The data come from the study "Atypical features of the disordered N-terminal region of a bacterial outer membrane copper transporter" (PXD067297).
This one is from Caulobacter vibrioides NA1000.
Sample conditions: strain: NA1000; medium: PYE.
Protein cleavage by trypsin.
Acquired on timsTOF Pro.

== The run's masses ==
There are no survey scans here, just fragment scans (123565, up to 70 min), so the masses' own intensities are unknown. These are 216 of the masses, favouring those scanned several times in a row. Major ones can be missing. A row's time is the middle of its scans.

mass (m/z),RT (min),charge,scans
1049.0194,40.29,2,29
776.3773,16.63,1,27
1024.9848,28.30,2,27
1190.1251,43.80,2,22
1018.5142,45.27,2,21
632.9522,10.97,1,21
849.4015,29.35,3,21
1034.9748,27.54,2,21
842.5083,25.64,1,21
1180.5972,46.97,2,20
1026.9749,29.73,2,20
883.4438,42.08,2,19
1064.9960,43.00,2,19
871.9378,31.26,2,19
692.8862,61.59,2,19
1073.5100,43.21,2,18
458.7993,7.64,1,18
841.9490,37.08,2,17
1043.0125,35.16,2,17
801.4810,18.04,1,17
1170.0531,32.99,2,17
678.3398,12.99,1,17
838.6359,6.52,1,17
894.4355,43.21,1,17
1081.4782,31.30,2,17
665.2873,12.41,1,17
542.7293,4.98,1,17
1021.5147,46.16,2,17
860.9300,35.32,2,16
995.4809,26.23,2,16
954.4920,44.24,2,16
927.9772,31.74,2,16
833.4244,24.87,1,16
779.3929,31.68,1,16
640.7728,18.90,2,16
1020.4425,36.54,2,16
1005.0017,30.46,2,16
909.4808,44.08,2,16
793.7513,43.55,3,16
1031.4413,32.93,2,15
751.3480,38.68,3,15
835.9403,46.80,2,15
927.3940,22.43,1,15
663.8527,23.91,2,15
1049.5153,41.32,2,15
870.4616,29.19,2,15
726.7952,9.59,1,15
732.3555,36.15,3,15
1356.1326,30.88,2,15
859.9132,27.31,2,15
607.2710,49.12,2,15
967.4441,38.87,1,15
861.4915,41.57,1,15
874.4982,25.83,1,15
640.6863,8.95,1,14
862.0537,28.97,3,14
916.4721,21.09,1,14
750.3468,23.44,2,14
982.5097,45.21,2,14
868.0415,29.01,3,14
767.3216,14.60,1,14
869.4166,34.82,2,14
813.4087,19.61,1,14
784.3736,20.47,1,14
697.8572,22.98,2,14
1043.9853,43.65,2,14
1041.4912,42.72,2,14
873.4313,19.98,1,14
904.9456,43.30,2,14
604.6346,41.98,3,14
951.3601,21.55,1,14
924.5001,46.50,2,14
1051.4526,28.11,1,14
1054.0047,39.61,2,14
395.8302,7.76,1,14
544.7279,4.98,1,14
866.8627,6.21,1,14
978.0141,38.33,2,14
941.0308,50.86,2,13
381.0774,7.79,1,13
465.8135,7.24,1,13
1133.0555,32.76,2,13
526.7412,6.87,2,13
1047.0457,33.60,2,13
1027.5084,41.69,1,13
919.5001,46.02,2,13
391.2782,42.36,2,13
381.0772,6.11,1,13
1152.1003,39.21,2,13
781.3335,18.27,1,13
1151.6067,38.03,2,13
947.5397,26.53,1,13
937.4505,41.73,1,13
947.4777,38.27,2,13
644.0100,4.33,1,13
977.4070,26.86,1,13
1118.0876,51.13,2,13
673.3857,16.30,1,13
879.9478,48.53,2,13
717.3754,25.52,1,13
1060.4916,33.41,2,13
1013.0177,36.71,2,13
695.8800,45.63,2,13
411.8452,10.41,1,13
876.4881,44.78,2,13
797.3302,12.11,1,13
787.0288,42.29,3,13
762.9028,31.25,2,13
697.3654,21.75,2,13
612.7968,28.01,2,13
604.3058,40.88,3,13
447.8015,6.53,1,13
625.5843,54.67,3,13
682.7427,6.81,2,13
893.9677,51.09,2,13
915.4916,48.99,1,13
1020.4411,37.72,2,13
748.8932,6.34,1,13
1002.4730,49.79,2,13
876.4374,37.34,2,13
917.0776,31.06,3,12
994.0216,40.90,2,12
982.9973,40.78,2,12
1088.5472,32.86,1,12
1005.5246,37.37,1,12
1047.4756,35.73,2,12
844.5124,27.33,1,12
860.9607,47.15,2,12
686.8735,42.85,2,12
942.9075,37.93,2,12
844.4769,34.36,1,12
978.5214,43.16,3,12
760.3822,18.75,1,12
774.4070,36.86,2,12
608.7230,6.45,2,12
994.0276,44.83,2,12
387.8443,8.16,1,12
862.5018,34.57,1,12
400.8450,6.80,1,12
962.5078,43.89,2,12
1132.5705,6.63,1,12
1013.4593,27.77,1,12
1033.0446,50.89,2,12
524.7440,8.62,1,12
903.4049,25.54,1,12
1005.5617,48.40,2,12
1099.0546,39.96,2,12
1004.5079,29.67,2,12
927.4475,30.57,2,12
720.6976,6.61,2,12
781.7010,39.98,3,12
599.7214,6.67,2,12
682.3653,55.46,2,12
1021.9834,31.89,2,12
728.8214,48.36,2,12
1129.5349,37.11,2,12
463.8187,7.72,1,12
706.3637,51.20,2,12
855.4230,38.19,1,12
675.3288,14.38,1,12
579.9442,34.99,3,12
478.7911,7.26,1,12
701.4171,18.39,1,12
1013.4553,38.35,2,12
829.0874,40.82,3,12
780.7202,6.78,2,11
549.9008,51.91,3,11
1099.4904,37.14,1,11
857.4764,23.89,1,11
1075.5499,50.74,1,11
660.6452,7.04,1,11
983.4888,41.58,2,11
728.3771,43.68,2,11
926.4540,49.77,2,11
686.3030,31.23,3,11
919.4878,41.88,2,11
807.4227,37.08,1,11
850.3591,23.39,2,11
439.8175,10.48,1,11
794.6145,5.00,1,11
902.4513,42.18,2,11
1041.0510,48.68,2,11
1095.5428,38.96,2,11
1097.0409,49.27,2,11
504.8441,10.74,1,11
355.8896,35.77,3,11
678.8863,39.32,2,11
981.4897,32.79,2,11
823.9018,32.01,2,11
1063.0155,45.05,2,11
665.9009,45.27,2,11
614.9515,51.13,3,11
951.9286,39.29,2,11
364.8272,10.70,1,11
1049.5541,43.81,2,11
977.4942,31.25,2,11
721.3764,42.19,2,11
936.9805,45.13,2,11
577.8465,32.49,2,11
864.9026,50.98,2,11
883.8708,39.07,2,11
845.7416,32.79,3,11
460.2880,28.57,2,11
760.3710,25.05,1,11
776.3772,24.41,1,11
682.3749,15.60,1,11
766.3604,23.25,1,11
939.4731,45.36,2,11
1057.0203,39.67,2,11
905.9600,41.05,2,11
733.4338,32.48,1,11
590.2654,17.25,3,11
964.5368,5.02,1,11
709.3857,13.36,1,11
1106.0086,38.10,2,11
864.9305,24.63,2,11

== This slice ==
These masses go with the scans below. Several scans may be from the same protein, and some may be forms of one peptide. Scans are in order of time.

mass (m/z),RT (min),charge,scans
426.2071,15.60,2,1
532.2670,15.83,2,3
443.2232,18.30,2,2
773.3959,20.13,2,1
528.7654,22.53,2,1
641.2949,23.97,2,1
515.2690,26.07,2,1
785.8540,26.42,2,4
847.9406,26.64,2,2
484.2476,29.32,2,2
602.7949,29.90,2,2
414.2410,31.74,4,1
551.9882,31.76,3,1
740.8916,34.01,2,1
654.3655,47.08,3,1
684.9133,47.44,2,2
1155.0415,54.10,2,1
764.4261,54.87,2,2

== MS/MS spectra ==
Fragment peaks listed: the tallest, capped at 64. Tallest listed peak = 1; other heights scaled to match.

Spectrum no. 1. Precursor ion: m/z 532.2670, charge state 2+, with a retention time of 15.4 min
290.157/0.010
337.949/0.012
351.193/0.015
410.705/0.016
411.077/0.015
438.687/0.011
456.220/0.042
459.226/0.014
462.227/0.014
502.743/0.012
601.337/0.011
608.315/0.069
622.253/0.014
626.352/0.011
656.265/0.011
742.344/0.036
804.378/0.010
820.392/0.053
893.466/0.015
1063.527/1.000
Peak labels: y8 2+ 410.705, b4 456.220, y6 608.315, b8 742.344, y8 820.392, precursor 1063.527
Suggested sequence: SRPDSGAAFR (prob. 80%)
From: Carboxypeptidase S1 (CCNA_03531, A0A0H3CDB9), if the peptide is right

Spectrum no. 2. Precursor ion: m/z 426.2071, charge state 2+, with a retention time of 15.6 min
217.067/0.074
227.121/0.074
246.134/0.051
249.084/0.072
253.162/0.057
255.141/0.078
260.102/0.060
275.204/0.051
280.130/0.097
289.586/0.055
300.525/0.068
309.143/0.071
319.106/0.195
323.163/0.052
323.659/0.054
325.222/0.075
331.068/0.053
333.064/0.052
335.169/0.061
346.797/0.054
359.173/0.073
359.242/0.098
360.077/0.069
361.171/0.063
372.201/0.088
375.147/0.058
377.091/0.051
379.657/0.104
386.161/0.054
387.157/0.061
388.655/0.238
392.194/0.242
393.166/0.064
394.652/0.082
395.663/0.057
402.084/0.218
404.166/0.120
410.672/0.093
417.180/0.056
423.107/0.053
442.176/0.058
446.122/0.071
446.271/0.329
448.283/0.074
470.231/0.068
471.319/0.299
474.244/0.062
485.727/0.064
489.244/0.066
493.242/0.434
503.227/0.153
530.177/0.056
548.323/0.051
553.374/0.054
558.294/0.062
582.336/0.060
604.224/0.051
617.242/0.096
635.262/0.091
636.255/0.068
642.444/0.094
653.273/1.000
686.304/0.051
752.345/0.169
Peak labels: int(C[+57.0215]TG) 319.106, y3 335.169, b3 359.173, y4 392.194, y5 493.242, y6-H2O 635.262, y6 653.273, y7 752.345
Suggested sequence: VVC[+57.0215]TGMGK (prob. 99%)
From: Arabinose-5-phosphate isomerase (CCNA_02346, A0A0H3CA79)

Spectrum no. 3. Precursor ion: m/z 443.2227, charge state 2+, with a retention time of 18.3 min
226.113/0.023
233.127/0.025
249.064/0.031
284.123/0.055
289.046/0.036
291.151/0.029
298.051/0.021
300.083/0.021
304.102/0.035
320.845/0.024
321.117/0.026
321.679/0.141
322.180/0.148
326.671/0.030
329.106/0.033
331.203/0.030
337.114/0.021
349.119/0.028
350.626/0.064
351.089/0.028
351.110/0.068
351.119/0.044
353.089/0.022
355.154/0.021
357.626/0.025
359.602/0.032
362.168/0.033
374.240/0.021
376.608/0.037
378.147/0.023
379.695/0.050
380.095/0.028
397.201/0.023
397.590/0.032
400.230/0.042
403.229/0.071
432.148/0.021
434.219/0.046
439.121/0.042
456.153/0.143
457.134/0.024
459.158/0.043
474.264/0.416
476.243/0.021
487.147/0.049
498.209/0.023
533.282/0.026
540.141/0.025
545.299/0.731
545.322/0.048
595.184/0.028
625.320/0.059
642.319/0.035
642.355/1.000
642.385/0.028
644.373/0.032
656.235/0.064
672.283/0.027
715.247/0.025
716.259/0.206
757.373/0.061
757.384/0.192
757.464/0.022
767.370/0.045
Peak labels: int(ADP) 284.123, y6 2+ 321.679, y3 403.229, precursor-H2O 2+ 434.219, y4 474.264, y5 545.299, y6-NH3 625.320, y6 642.355, y7 757.384
Suggested sequence: GADPAALDR (prob. 99%)
From: Carboxypeptidase S1 (CCNA_03531, A0A0H3CDB9)

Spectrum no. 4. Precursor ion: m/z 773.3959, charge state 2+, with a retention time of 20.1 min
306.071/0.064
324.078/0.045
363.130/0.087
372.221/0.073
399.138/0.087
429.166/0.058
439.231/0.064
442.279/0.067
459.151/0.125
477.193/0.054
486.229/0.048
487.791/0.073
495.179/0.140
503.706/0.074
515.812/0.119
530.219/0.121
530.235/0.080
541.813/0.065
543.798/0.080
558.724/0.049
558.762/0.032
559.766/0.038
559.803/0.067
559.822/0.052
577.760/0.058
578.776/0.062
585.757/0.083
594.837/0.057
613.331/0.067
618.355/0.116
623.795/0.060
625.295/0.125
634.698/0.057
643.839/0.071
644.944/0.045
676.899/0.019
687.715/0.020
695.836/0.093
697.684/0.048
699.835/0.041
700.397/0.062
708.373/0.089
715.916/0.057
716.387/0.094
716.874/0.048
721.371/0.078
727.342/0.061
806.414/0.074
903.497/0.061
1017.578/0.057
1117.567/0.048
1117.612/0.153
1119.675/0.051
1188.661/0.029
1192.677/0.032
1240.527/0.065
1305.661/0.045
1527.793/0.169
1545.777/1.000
Peak labels: y3-NH3 372.221, b4 429.166, y4-H2O 442.279, b5 530.219, y12 2+ 594.837, y6 618.355, b6-H2O 625.295, y13-NH3 2+ 643.839, y7-NH3 700.397, y14 2+ 716.387, y9 903.497, y11 1117.612, y12 1188.661, precursor 1545.777
Suggested sequence: NQDATIDAVASANKK (prob. 90%)
From: Beta-glucosidase (CCNA_01019, A0A0H3C8F1)

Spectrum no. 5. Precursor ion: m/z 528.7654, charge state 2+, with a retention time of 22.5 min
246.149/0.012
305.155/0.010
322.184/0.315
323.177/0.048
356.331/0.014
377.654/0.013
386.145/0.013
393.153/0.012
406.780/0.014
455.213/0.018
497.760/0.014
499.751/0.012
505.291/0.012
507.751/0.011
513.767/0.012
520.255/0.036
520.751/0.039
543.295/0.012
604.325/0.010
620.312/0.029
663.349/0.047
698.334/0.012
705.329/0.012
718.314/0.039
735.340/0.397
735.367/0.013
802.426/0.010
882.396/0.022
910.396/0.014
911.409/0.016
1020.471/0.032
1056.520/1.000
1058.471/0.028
Peak labels: y2-NH3 305.155, y2 322.184, precursor-NH3 2+ 520.255, b6 620.312, b7-NH3 718.314, b7 735.340, b8 882.396, precursor 1056.520
Suggested sequence: RGFTASDFR (prob. 90%)
From: Arabinose-5-phosphate isomerase (CCNA_02346, A0A0H3CA79)

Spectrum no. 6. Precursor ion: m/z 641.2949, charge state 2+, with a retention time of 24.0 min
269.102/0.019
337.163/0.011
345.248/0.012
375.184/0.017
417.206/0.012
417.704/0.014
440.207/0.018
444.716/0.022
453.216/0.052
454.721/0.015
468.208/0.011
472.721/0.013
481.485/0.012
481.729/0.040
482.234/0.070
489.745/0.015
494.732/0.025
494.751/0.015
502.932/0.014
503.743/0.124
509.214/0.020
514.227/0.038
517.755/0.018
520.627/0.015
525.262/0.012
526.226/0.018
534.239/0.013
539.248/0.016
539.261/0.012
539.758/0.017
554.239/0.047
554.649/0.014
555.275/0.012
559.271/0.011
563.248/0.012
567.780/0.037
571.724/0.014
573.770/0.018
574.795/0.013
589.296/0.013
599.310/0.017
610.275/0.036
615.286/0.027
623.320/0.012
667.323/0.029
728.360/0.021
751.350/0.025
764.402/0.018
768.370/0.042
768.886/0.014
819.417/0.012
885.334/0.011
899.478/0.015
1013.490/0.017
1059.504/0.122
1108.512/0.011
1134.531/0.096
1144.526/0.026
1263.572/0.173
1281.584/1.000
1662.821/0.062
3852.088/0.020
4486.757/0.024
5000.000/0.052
Peak labels: b2 269.102, b8 2+ 453.216, b9-H2O 2+ 494.732, b9 2+ 503.743, y5 514.227, b10 2+ 539.261, b5 554.239, b11 2+ 567.780, b6 667.323, y7 728.360, b7 768.370, y10 1013.490, b10-H2O 1059.504, b11 1134.531, y11 1144.526, precursor 1281.584
Suggested sequence: HMDGLLTHTAGE (prob. 99%)
From: Arabinose-5-phosphate isomerase (CCNA_02346, A0A0H3CA79)

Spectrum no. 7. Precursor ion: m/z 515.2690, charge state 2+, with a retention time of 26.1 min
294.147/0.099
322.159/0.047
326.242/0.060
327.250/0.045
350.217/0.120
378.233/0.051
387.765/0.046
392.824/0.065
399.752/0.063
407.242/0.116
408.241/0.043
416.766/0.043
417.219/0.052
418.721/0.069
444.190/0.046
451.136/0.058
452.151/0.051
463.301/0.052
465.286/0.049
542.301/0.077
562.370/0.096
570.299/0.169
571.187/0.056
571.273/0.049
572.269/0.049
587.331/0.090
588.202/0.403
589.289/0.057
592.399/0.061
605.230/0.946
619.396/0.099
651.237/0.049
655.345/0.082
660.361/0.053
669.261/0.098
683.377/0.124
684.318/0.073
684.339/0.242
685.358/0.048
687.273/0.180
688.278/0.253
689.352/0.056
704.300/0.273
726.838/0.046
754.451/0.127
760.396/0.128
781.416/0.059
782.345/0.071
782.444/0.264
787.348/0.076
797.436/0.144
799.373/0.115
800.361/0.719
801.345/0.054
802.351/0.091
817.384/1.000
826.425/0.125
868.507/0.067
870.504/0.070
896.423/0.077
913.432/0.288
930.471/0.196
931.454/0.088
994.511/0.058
Peak labels: b3 326.242, int(IVH) 350.217, int(IVHG) 407.242, int(LIVH) 463.301, b5 562.370, y5-NH3 588.202, y5 605.230, b6 619.396, y6-NH3 687.273, y6 704.300, b7 782.444, y7-H2O 799.373, y7-NH3 800.361, y7 817.384, y8-NH3 913.432, y8 930.471
Suggested sequence: VLIVHGYND (prob. 99%)
From: Carboxypeptidase S1 (CCNA_03531, A0A0H3CDB9)

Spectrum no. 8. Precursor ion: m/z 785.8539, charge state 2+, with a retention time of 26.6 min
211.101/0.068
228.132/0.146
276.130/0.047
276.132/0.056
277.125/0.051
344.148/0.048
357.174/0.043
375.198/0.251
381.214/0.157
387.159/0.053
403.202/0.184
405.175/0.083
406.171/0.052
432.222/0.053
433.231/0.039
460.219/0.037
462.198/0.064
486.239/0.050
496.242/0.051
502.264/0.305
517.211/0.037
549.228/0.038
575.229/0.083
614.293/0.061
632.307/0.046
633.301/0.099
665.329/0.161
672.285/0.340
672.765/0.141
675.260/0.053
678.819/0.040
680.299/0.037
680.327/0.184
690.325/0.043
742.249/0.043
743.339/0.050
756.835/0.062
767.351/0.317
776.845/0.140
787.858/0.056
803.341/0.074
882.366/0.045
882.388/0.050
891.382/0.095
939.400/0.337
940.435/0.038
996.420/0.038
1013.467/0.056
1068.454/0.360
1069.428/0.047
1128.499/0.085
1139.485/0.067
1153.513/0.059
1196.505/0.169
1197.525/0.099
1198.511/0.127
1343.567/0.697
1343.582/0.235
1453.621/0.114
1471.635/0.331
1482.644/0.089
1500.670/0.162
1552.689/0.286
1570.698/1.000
Peak labels: b2 228.132, int(QF) 276.132, b3 375.198, y3 381.214, int(FGAE) 405.175, b4 432.222, b5-NH3 486.239, y4 496.242, b6-H2O 614.293, b6 632.307, y13 2+ 672.285, y6 680.327, y7 767.351, precursor-H2O 2+ 776.845, y8 882.388, b9 891.382, y9 939.400, y10 1068.454, y11 1139.485, y12 1196.505, y13 1343.582, y14-H2O 1453.621, y14 1471.635, precursor 1570.698
Suggested sequence: VQFGAEGDSPSDFSK (prob. 99%)
From: Carboxypeptidase S1 (CCNA_03531, A0A0H3CDB9)

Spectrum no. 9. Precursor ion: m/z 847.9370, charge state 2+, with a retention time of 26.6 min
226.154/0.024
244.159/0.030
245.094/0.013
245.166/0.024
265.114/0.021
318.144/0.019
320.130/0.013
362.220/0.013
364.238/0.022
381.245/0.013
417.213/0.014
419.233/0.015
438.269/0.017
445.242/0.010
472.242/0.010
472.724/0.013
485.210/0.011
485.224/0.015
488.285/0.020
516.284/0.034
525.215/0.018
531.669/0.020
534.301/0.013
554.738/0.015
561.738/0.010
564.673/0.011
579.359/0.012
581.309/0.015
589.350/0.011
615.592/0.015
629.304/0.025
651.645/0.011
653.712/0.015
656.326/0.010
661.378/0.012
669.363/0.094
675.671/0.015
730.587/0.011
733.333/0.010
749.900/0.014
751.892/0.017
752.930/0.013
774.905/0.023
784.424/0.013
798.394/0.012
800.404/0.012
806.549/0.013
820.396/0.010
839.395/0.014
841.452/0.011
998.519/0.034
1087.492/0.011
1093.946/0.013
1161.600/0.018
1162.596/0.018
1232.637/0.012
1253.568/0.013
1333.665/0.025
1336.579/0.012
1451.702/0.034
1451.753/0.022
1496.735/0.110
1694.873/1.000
Peak labels: y2-H2O 226.154, b4-H2O 445.242, b5-H2O 516.284, b5 534.301, y10 2+ 581.309, y6 669.363, b7 798.394, y9 998.519, y10 1161.600, b11-H2O 1162.596, y11 1232.637, y12 1333.665, b13 1451.702, y13 1496.735, precursor 1694.873
Suggested sequence: VVYTAYTLDGPRDPK (prob. 99%)
From: Carboxypeptidase S1 (CCNA_03531, A0A0H3CDB9)

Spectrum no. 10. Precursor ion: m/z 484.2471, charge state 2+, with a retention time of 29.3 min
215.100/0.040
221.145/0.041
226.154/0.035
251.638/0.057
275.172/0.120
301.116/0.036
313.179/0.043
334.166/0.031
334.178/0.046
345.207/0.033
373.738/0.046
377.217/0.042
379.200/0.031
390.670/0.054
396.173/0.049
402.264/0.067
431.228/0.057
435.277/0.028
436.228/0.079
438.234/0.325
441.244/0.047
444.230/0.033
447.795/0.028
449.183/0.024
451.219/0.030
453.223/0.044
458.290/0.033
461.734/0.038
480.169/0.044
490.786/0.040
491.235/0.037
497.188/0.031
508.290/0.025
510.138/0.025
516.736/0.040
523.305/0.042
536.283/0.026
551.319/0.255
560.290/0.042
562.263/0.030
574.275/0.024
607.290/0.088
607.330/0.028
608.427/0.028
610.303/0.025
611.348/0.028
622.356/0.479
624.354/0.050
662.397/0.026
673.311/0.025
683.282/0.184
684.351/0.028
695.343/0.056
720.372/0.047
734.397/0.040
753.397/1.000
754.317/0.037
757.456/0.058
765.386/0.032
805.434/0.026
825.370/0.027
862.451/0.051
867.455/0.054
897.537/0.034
Peak labels: b2 215.100, y3 275.172, int(LYG) 334.178, y4 438.234, y5 551.319, y6 622.356, y7 753.397
Suggested sequence: DVMALYGAK (prob. 99%)
From: Carboxypeptidase S1 (CCNA_03531, A0A0H3CDB9)

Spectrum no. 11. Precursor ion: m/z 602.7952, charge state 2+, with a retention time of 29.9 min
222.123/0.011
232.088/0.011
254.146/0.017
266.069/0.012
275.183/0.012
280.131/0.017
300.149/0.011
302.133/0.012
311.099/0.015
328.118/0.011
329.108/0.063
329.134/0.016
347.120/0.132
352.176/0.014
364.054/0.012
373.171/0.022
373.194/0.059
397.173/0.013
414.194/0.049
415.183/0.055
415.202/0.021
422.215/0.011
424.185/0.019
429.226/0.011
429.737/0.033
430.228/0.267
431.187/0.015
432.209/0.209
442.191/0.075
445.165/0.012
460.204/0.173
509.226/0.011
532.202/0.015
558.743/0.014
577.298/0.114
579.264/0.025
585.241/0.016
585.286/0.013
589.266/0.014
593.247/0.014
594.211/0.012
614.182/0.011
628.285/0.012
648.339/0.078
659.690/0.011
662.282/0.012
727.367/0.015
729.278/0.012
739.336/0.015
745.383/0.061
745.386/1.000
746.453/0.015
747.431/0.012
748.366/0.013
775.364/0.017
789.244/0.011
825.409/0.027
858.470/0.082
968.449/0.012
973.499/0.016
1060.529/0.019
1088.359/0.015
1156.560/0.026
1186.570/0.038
Peak labels: b4-H2O 329.108, b4 347.120, int(GSDL) 373.171, y7 2+ 373.194, y8 2+ 429.737, y4 430.228, a5 432.209, b5-H2O 442.191, b5 460.204, y5 577.298, b7 628.285, y6 648.339, y7-H2O 727.367, y7 745.386, b8 775.364, y8 858.470, y9 973.499, y10 1060.529
Suggested sequence: SGSDLPAFPGEK (prob. 99%)
From: Carboxypeptidase S1 (CCNA_03531, A0A0H3CDB9)

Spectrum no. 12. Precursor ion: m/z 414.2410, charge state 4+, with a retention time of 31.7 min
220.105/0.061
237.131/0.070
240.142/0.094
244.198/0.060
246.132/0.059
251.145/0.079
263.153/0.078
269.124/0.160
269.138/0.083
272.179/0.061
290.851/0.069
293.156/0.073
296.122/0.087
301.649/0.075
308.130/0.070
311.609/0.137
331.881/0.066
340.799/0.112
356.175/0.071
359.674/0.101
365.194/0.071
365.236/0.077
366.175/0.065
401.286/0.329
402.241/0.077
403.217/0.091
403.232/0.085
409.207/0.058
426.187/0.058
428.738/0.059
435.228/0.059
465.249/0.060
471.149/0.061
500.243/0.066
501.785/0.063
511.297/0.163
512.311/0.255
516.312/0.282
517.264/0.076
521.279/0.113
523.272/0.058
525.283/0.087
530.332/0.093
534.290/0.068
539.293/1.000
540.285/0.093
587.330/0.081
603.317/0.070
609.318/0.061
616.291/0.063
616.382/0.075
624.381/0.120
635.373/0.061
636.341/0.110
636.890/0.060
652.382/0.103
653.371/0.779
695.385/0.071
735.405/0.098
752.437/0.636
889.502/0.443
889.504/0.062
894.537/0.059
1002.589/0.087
Peak labels: b2-NH3 269.124, b3-H2O 365.194, b3-NH3 366.175, y3 401.286, b4-NH3 465.249, a5 511.297, y4 516.312, b5-H2O 521.279, b5 539.293, a6 624.381, y5-H2O 635.373, y5-NH3 636.341, b6 652.382, y5 653.371, y6-NH3 735.405, y6 752.437, y7 889.502, y8 1002.589
Suggested sequence: ERPVGILHVHDLLR (prob. 99%)
From: Arabinose-5-phosphate isomerase (CCNA_02346, A0A0H3CA79)

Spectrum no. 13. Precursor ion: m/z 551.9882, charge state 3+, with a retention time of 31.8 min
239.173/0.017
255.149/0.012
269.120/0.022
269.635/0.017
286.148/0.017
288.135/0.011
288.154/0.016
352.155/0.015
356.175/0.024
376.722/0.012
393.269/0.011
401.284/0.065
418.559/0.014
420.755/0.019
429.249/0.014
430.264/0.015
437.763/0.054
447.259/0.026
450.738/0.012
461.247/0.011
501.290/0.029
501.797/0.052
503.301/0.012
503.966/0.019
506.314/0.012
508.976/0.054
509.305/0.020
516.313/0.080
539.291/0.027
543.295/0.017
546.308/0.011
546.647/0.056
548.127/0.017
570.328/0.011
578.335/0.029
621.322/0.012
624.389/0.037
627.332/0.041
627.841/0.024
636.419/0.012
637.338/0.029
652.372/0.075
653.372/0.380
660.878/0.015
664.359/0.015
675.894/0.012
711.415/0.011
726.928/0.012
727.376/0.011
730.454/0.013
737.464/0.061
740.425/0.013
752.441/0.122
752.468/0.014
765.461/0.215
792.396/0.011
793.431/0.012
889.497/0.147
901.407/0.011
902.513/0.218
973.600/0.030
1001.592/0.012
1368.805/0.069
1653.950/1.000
Same neutral mass as scan 12, at another charge and at about the same time. Recurring here: that scan's b5, b6, y3, y4, y5, y6 and y7.
Peak labels: b2-NH3 269.120, b2 286.148, y6 2+ 376.722, y3 401.284, b9 2+ 501.290, y8 2+ 501.797, y13 3+ 508.976, y4 516.313, b5 539.291, precursor-NH3 3+ 546.308, y10-NH3 2+ 578.335, b11 2+ 627.332, b6 652.372, y5 653.372, y12-H2O 2+ 675.894, a7 737.464, b13 2+ 740.425, y6 752.441, b7 765.461, y7 889.497, b8 902.513, b9 1001.592, y12 1368.805, precursor 1653.950
Suggested sequence: ERPVGILHVHDLLR (prob. 99%)
From: Arabinose-5-phosphate isomerase (CCNA_02346, A0A0H3CA79)

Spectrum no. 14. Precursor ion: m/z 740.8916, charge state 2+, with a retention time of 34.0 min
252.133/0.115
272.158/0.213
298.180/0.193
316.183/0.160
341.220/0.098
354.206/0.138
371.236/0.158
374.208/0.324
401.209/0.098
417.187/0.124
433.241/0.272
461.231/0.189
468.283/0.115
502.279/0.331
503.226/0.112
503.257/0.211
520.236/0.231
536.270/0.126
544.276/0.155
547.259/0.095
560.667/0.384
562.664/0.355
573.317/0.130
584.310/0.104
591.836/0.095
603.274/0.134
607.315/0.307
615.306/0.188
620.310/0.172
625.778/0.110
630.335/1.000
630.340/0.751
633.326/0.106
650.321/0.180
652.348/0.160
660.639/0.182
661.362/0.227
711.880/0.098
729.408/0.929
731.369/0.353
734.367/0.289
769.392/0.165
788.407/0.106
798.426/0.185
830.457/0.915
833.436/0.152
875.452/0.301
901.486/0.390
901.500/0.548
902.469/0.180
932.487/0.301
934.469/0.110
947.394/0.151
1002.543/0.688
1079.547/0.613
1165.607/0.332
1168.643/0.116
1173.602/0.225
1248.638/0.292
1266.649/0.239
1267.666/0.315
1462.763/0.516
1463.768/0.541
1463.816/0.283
Peak labels: int(ATV) 272.158, b3-H2O 298.180, b3 316.183, y3 371.236, b4-H2O 461.231, y4 502.279, y5 573.317, y6 630.340, b6-H2O 633.326, y7 729.408, b7-H2O 734.367, y8 830.457, b8-H2O 833.436, y9 901.486, y10 1002.543, y11 1165.607, y12-H2O 1248.638, y12 1266.649
Suggested sequence: TLTYTATVGAMPVR (prob. 99%)
From: Carboxypeptidase S1 (CCNA_03531, A0A0H3CDB9)

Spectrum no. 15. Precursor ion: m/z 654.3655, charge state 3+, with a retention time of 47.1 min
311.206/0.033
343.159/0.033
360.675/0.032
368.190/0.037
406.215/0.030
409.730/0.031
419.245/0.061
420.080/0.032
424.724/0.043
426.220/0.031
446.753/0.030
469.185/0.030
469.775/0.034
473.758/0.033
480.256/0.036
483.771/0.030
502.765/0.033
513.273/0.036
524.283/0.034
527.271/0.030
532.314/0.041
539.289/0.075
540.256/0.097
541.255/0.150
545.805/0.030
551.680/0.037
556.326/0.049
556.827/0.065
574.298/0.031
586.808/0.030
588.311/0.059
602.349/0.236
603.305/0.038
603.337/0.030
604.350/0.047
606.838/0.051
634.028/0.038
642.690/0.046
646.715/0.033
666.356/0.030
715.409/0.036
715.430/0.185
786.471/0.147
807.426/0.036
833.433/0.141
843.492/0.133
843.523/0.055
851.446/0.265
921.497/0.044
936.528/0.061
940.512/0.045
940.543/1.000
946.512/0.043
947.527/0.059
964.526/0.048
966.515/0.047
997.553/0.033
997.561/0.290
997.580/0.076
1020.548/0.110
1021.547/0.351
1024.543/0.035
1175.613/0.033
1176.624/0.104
Peak labels: int(AAEA) 343.159, b8 2+ 426.220, b9-H2O 2+ 473.758, b5 540.256, b12 2+ 588.311, y6 602.349, y7 715.430, y8 786.471, b8-H2O 833.433, y9 843.492, b8 851.446, a9 936.528, y10 940.543, b9-H2O 946.512, b9 964.526, y11 997.561, b10 1021.547, b12 1175.613
Suggested sequence: VMTHAPLTIGPGALAAEALK (prob. 90%)
From: Arabinose-5-phosphate isomerase (CCNA_02346, A0A0H3CA79)

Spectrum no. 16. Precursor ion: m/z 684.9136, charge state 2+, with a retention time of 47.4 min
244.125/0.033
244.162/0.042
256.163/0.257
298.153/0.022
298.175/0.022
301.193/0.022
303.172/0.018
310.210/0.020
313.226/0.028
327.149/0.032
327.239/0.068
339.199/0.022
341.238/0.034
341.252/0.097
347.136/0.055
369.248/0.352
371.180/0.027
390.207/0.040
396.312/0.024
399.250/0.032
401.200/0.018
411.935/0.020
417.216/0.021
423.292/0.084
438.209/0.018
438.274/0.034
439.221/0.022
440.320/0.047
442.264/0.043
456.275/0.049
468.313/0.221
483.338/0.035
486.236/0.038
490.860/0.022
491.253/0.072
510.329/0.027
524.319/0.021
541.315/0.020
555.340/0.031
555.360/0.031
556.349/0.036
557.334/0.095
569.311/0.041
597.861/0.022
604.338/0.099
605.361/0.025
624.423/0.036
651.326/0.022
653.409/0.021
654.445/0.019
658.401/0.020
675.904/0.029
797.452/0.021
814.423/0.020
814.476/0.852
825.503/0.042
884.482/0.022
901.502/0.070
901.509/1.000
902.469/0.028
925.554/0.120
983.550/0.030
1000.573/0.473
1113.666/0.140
Peak labels: b3 256.163, int(SPL) 298.175, y3 303.172, a4 341.252, b4 369.248, y4 390.207, a5 440.320, b5 468.313, y5 491.253, b6 555.340, y11 2+ 557.334, y12-H2O 2+ 597.861, y6 604.338, precursor-H2O 2+ 675.904, y8-NH3 797.452, y8 814.476, y9-NH3 884.482, y9 901.509, y10-NH3 983.550, y10 1000.573, y11 1113.666
Suggested sequence: GVVLVSPLLTSAGR (prob. 99%)
From: Carboxypeptidase S1 (CCNA_03531, A0A0H3CDB9)

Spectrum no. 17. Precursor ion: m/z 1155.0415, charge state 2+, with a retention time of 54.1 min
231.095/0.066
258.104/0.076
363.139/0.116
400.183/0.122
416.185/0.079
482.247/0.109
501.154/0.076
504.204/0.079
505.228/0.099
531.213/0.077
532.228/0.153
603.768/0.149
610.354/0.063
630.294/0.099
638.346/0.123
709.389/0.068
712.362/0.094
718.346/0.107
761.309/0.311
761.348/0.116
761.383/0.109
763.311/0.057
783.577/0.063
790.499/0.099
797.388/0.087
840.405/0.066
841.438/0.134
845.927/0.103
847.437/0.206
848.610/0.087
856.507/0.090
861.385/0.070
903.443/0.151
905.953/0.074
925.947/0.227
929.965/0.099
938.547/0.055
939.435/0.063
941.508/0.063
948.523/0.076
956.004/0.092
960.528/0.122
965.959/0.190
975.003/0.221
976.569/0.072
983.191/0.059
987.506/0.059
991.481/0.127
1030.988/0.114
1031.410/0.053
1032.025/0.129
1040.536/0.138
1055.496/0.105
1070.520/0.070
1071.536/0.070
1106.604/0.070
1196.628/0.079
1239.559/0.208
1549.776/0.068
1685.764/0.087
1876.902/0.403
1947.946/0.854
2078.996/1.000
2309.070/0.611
Peak labels: none made
Suggested sequence: unassigned

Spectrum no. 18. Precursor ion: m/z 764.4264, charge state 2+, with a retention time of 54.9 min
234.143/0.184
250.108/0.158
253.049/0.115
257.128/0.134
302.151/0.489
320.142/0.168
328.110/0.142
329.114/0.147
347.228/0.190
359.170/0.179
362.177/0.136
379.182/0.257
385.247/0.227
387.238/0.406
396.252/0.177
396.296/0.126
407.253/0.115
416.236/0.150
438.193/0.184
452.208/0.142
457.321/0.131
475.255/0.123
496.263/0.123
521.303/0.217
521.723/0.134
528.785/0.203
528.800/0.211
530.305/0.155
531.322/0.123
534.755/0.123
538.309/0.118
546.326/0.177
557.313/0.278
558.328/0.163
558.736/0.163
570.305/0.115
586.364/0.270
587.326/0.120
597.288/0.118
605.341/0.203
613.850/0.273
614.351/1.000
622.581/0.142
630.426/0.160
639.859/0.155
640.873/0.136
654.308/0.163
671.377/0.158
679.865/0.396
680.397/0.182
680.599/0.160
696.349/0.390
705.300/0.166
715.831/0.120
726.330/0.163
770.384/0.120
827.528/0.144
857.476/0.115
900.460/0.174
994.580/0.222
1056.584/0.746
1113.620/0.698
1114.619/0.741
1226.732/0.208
Peak labels: y2 234.143, b3 302.151, y3 347.228, int(LALS) 385.247, y10 2+ 528.800, y11 2+ 557.313, y12-NH3 2+ 605.341, y12 2+ 613.850, y6 630.426, y10 1056.584, y11 1113.620, y11 M+1 1114.619
Suggested sequence: LGMIGPDDVVLALSK (prob. 65%)
From: Arabinose-5-phosphate isomerase (CCNA_02346, A0A0H3CA79), if the peptide is right

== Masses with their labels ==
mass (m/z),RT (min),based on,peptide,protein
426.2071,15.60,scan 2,VVC[+57.0215]TGMGK,Arabinose-5-phosphate isomerase (A0A0H3CA79)
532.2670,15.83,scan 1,SRPDSGAAFR (uncertain),"Carboxypeptidase S1 (A0A0H3CDB9), if the peptide is right"
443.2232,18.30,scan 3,GADPAALDR,Carboxypeptidase S1 (A0A0H3CDB9)
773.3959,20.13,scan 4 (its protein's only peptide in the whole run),NQDATIDAVASANKK,Beta-glucosidase (A0A0H3C8F1) (rests on one peptide)
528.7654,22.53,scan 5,RGFTASDFR,Arabinose-5-phosphate isomerase (A0A0H3CA79)
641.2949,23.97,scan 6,HMDGLLTHTAGE,Arabinose-5-phosphate isomerase (A0A0H3CA79)
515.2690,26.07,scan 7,VLIVHGYND,Carboxypeptidase S1 (A0A0H3CDB9)
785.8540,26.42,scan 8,VQFGAEGDSPSDFSK,Carboxypeptidase S1 (A0A0H3CDB9)
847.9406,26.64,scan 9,VVYTAYTLDGPRDPK,Carboxypeptidase S1 (A0A0H3CDB9)
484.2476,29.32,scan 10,DVMALYGAK,Carboxypeptidase S1 (A0A0H3CDB9)
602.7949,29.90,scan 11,SGSDLPAFPGEK,Carboxypeptidase S1 (A0A0H3CDB9)
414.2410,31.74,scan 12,ERPVGILHVHDLLR,Arabinose-5-phosphate isomerase (A0A0H3CA79)
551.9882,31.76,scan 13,ERPVGILHVHDLLR,Arabinose-5-phosphate isomerase (A0A0H3CA79)
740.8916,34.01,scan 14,TLTYTATVGAMPVR,Carboxypeptidase S1 (A0A0H3CDB9)
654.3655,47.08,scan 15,VMTHAPLTIGPGALAAEALK,Arabinose-5-phosphate isomerase (A0A0H3CA79)
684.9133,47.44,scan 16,GVVLVSPLLTSAGR,Carboxypeptidase S1 (A0A0H3CDB9)
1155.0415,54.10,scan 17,unknown,-
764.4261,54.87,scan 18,LGMIGPDDVVLALSK (uncertain),"Arabinose-5-phosphate isomerase (A0A0H3CA79), if the peptide is right"

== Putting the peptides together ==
- Scans 2, 5, 6, 12, 13 and 15: 5 peptides of Arabinose-5-phosphate isomerase (CCNA_02346, A0A0H3CA79). These scans cover residues 46-53, 176-184, 254-285 and 301-314 of its 318 residues. Scan 18 may belong here too.
- Scans 3, 7, 8, 9, 10, 11, 14 and 16: 8 peptides of Carboxypeptidase S1 (CCNA_03531, A0A0H3CDB9). These scans cover residues 43-54, 66-79, 89-103, 130-144, 239-252, 303-311, 441-449 and 496-504 of its 504 residues. Scan 1 may belong here too.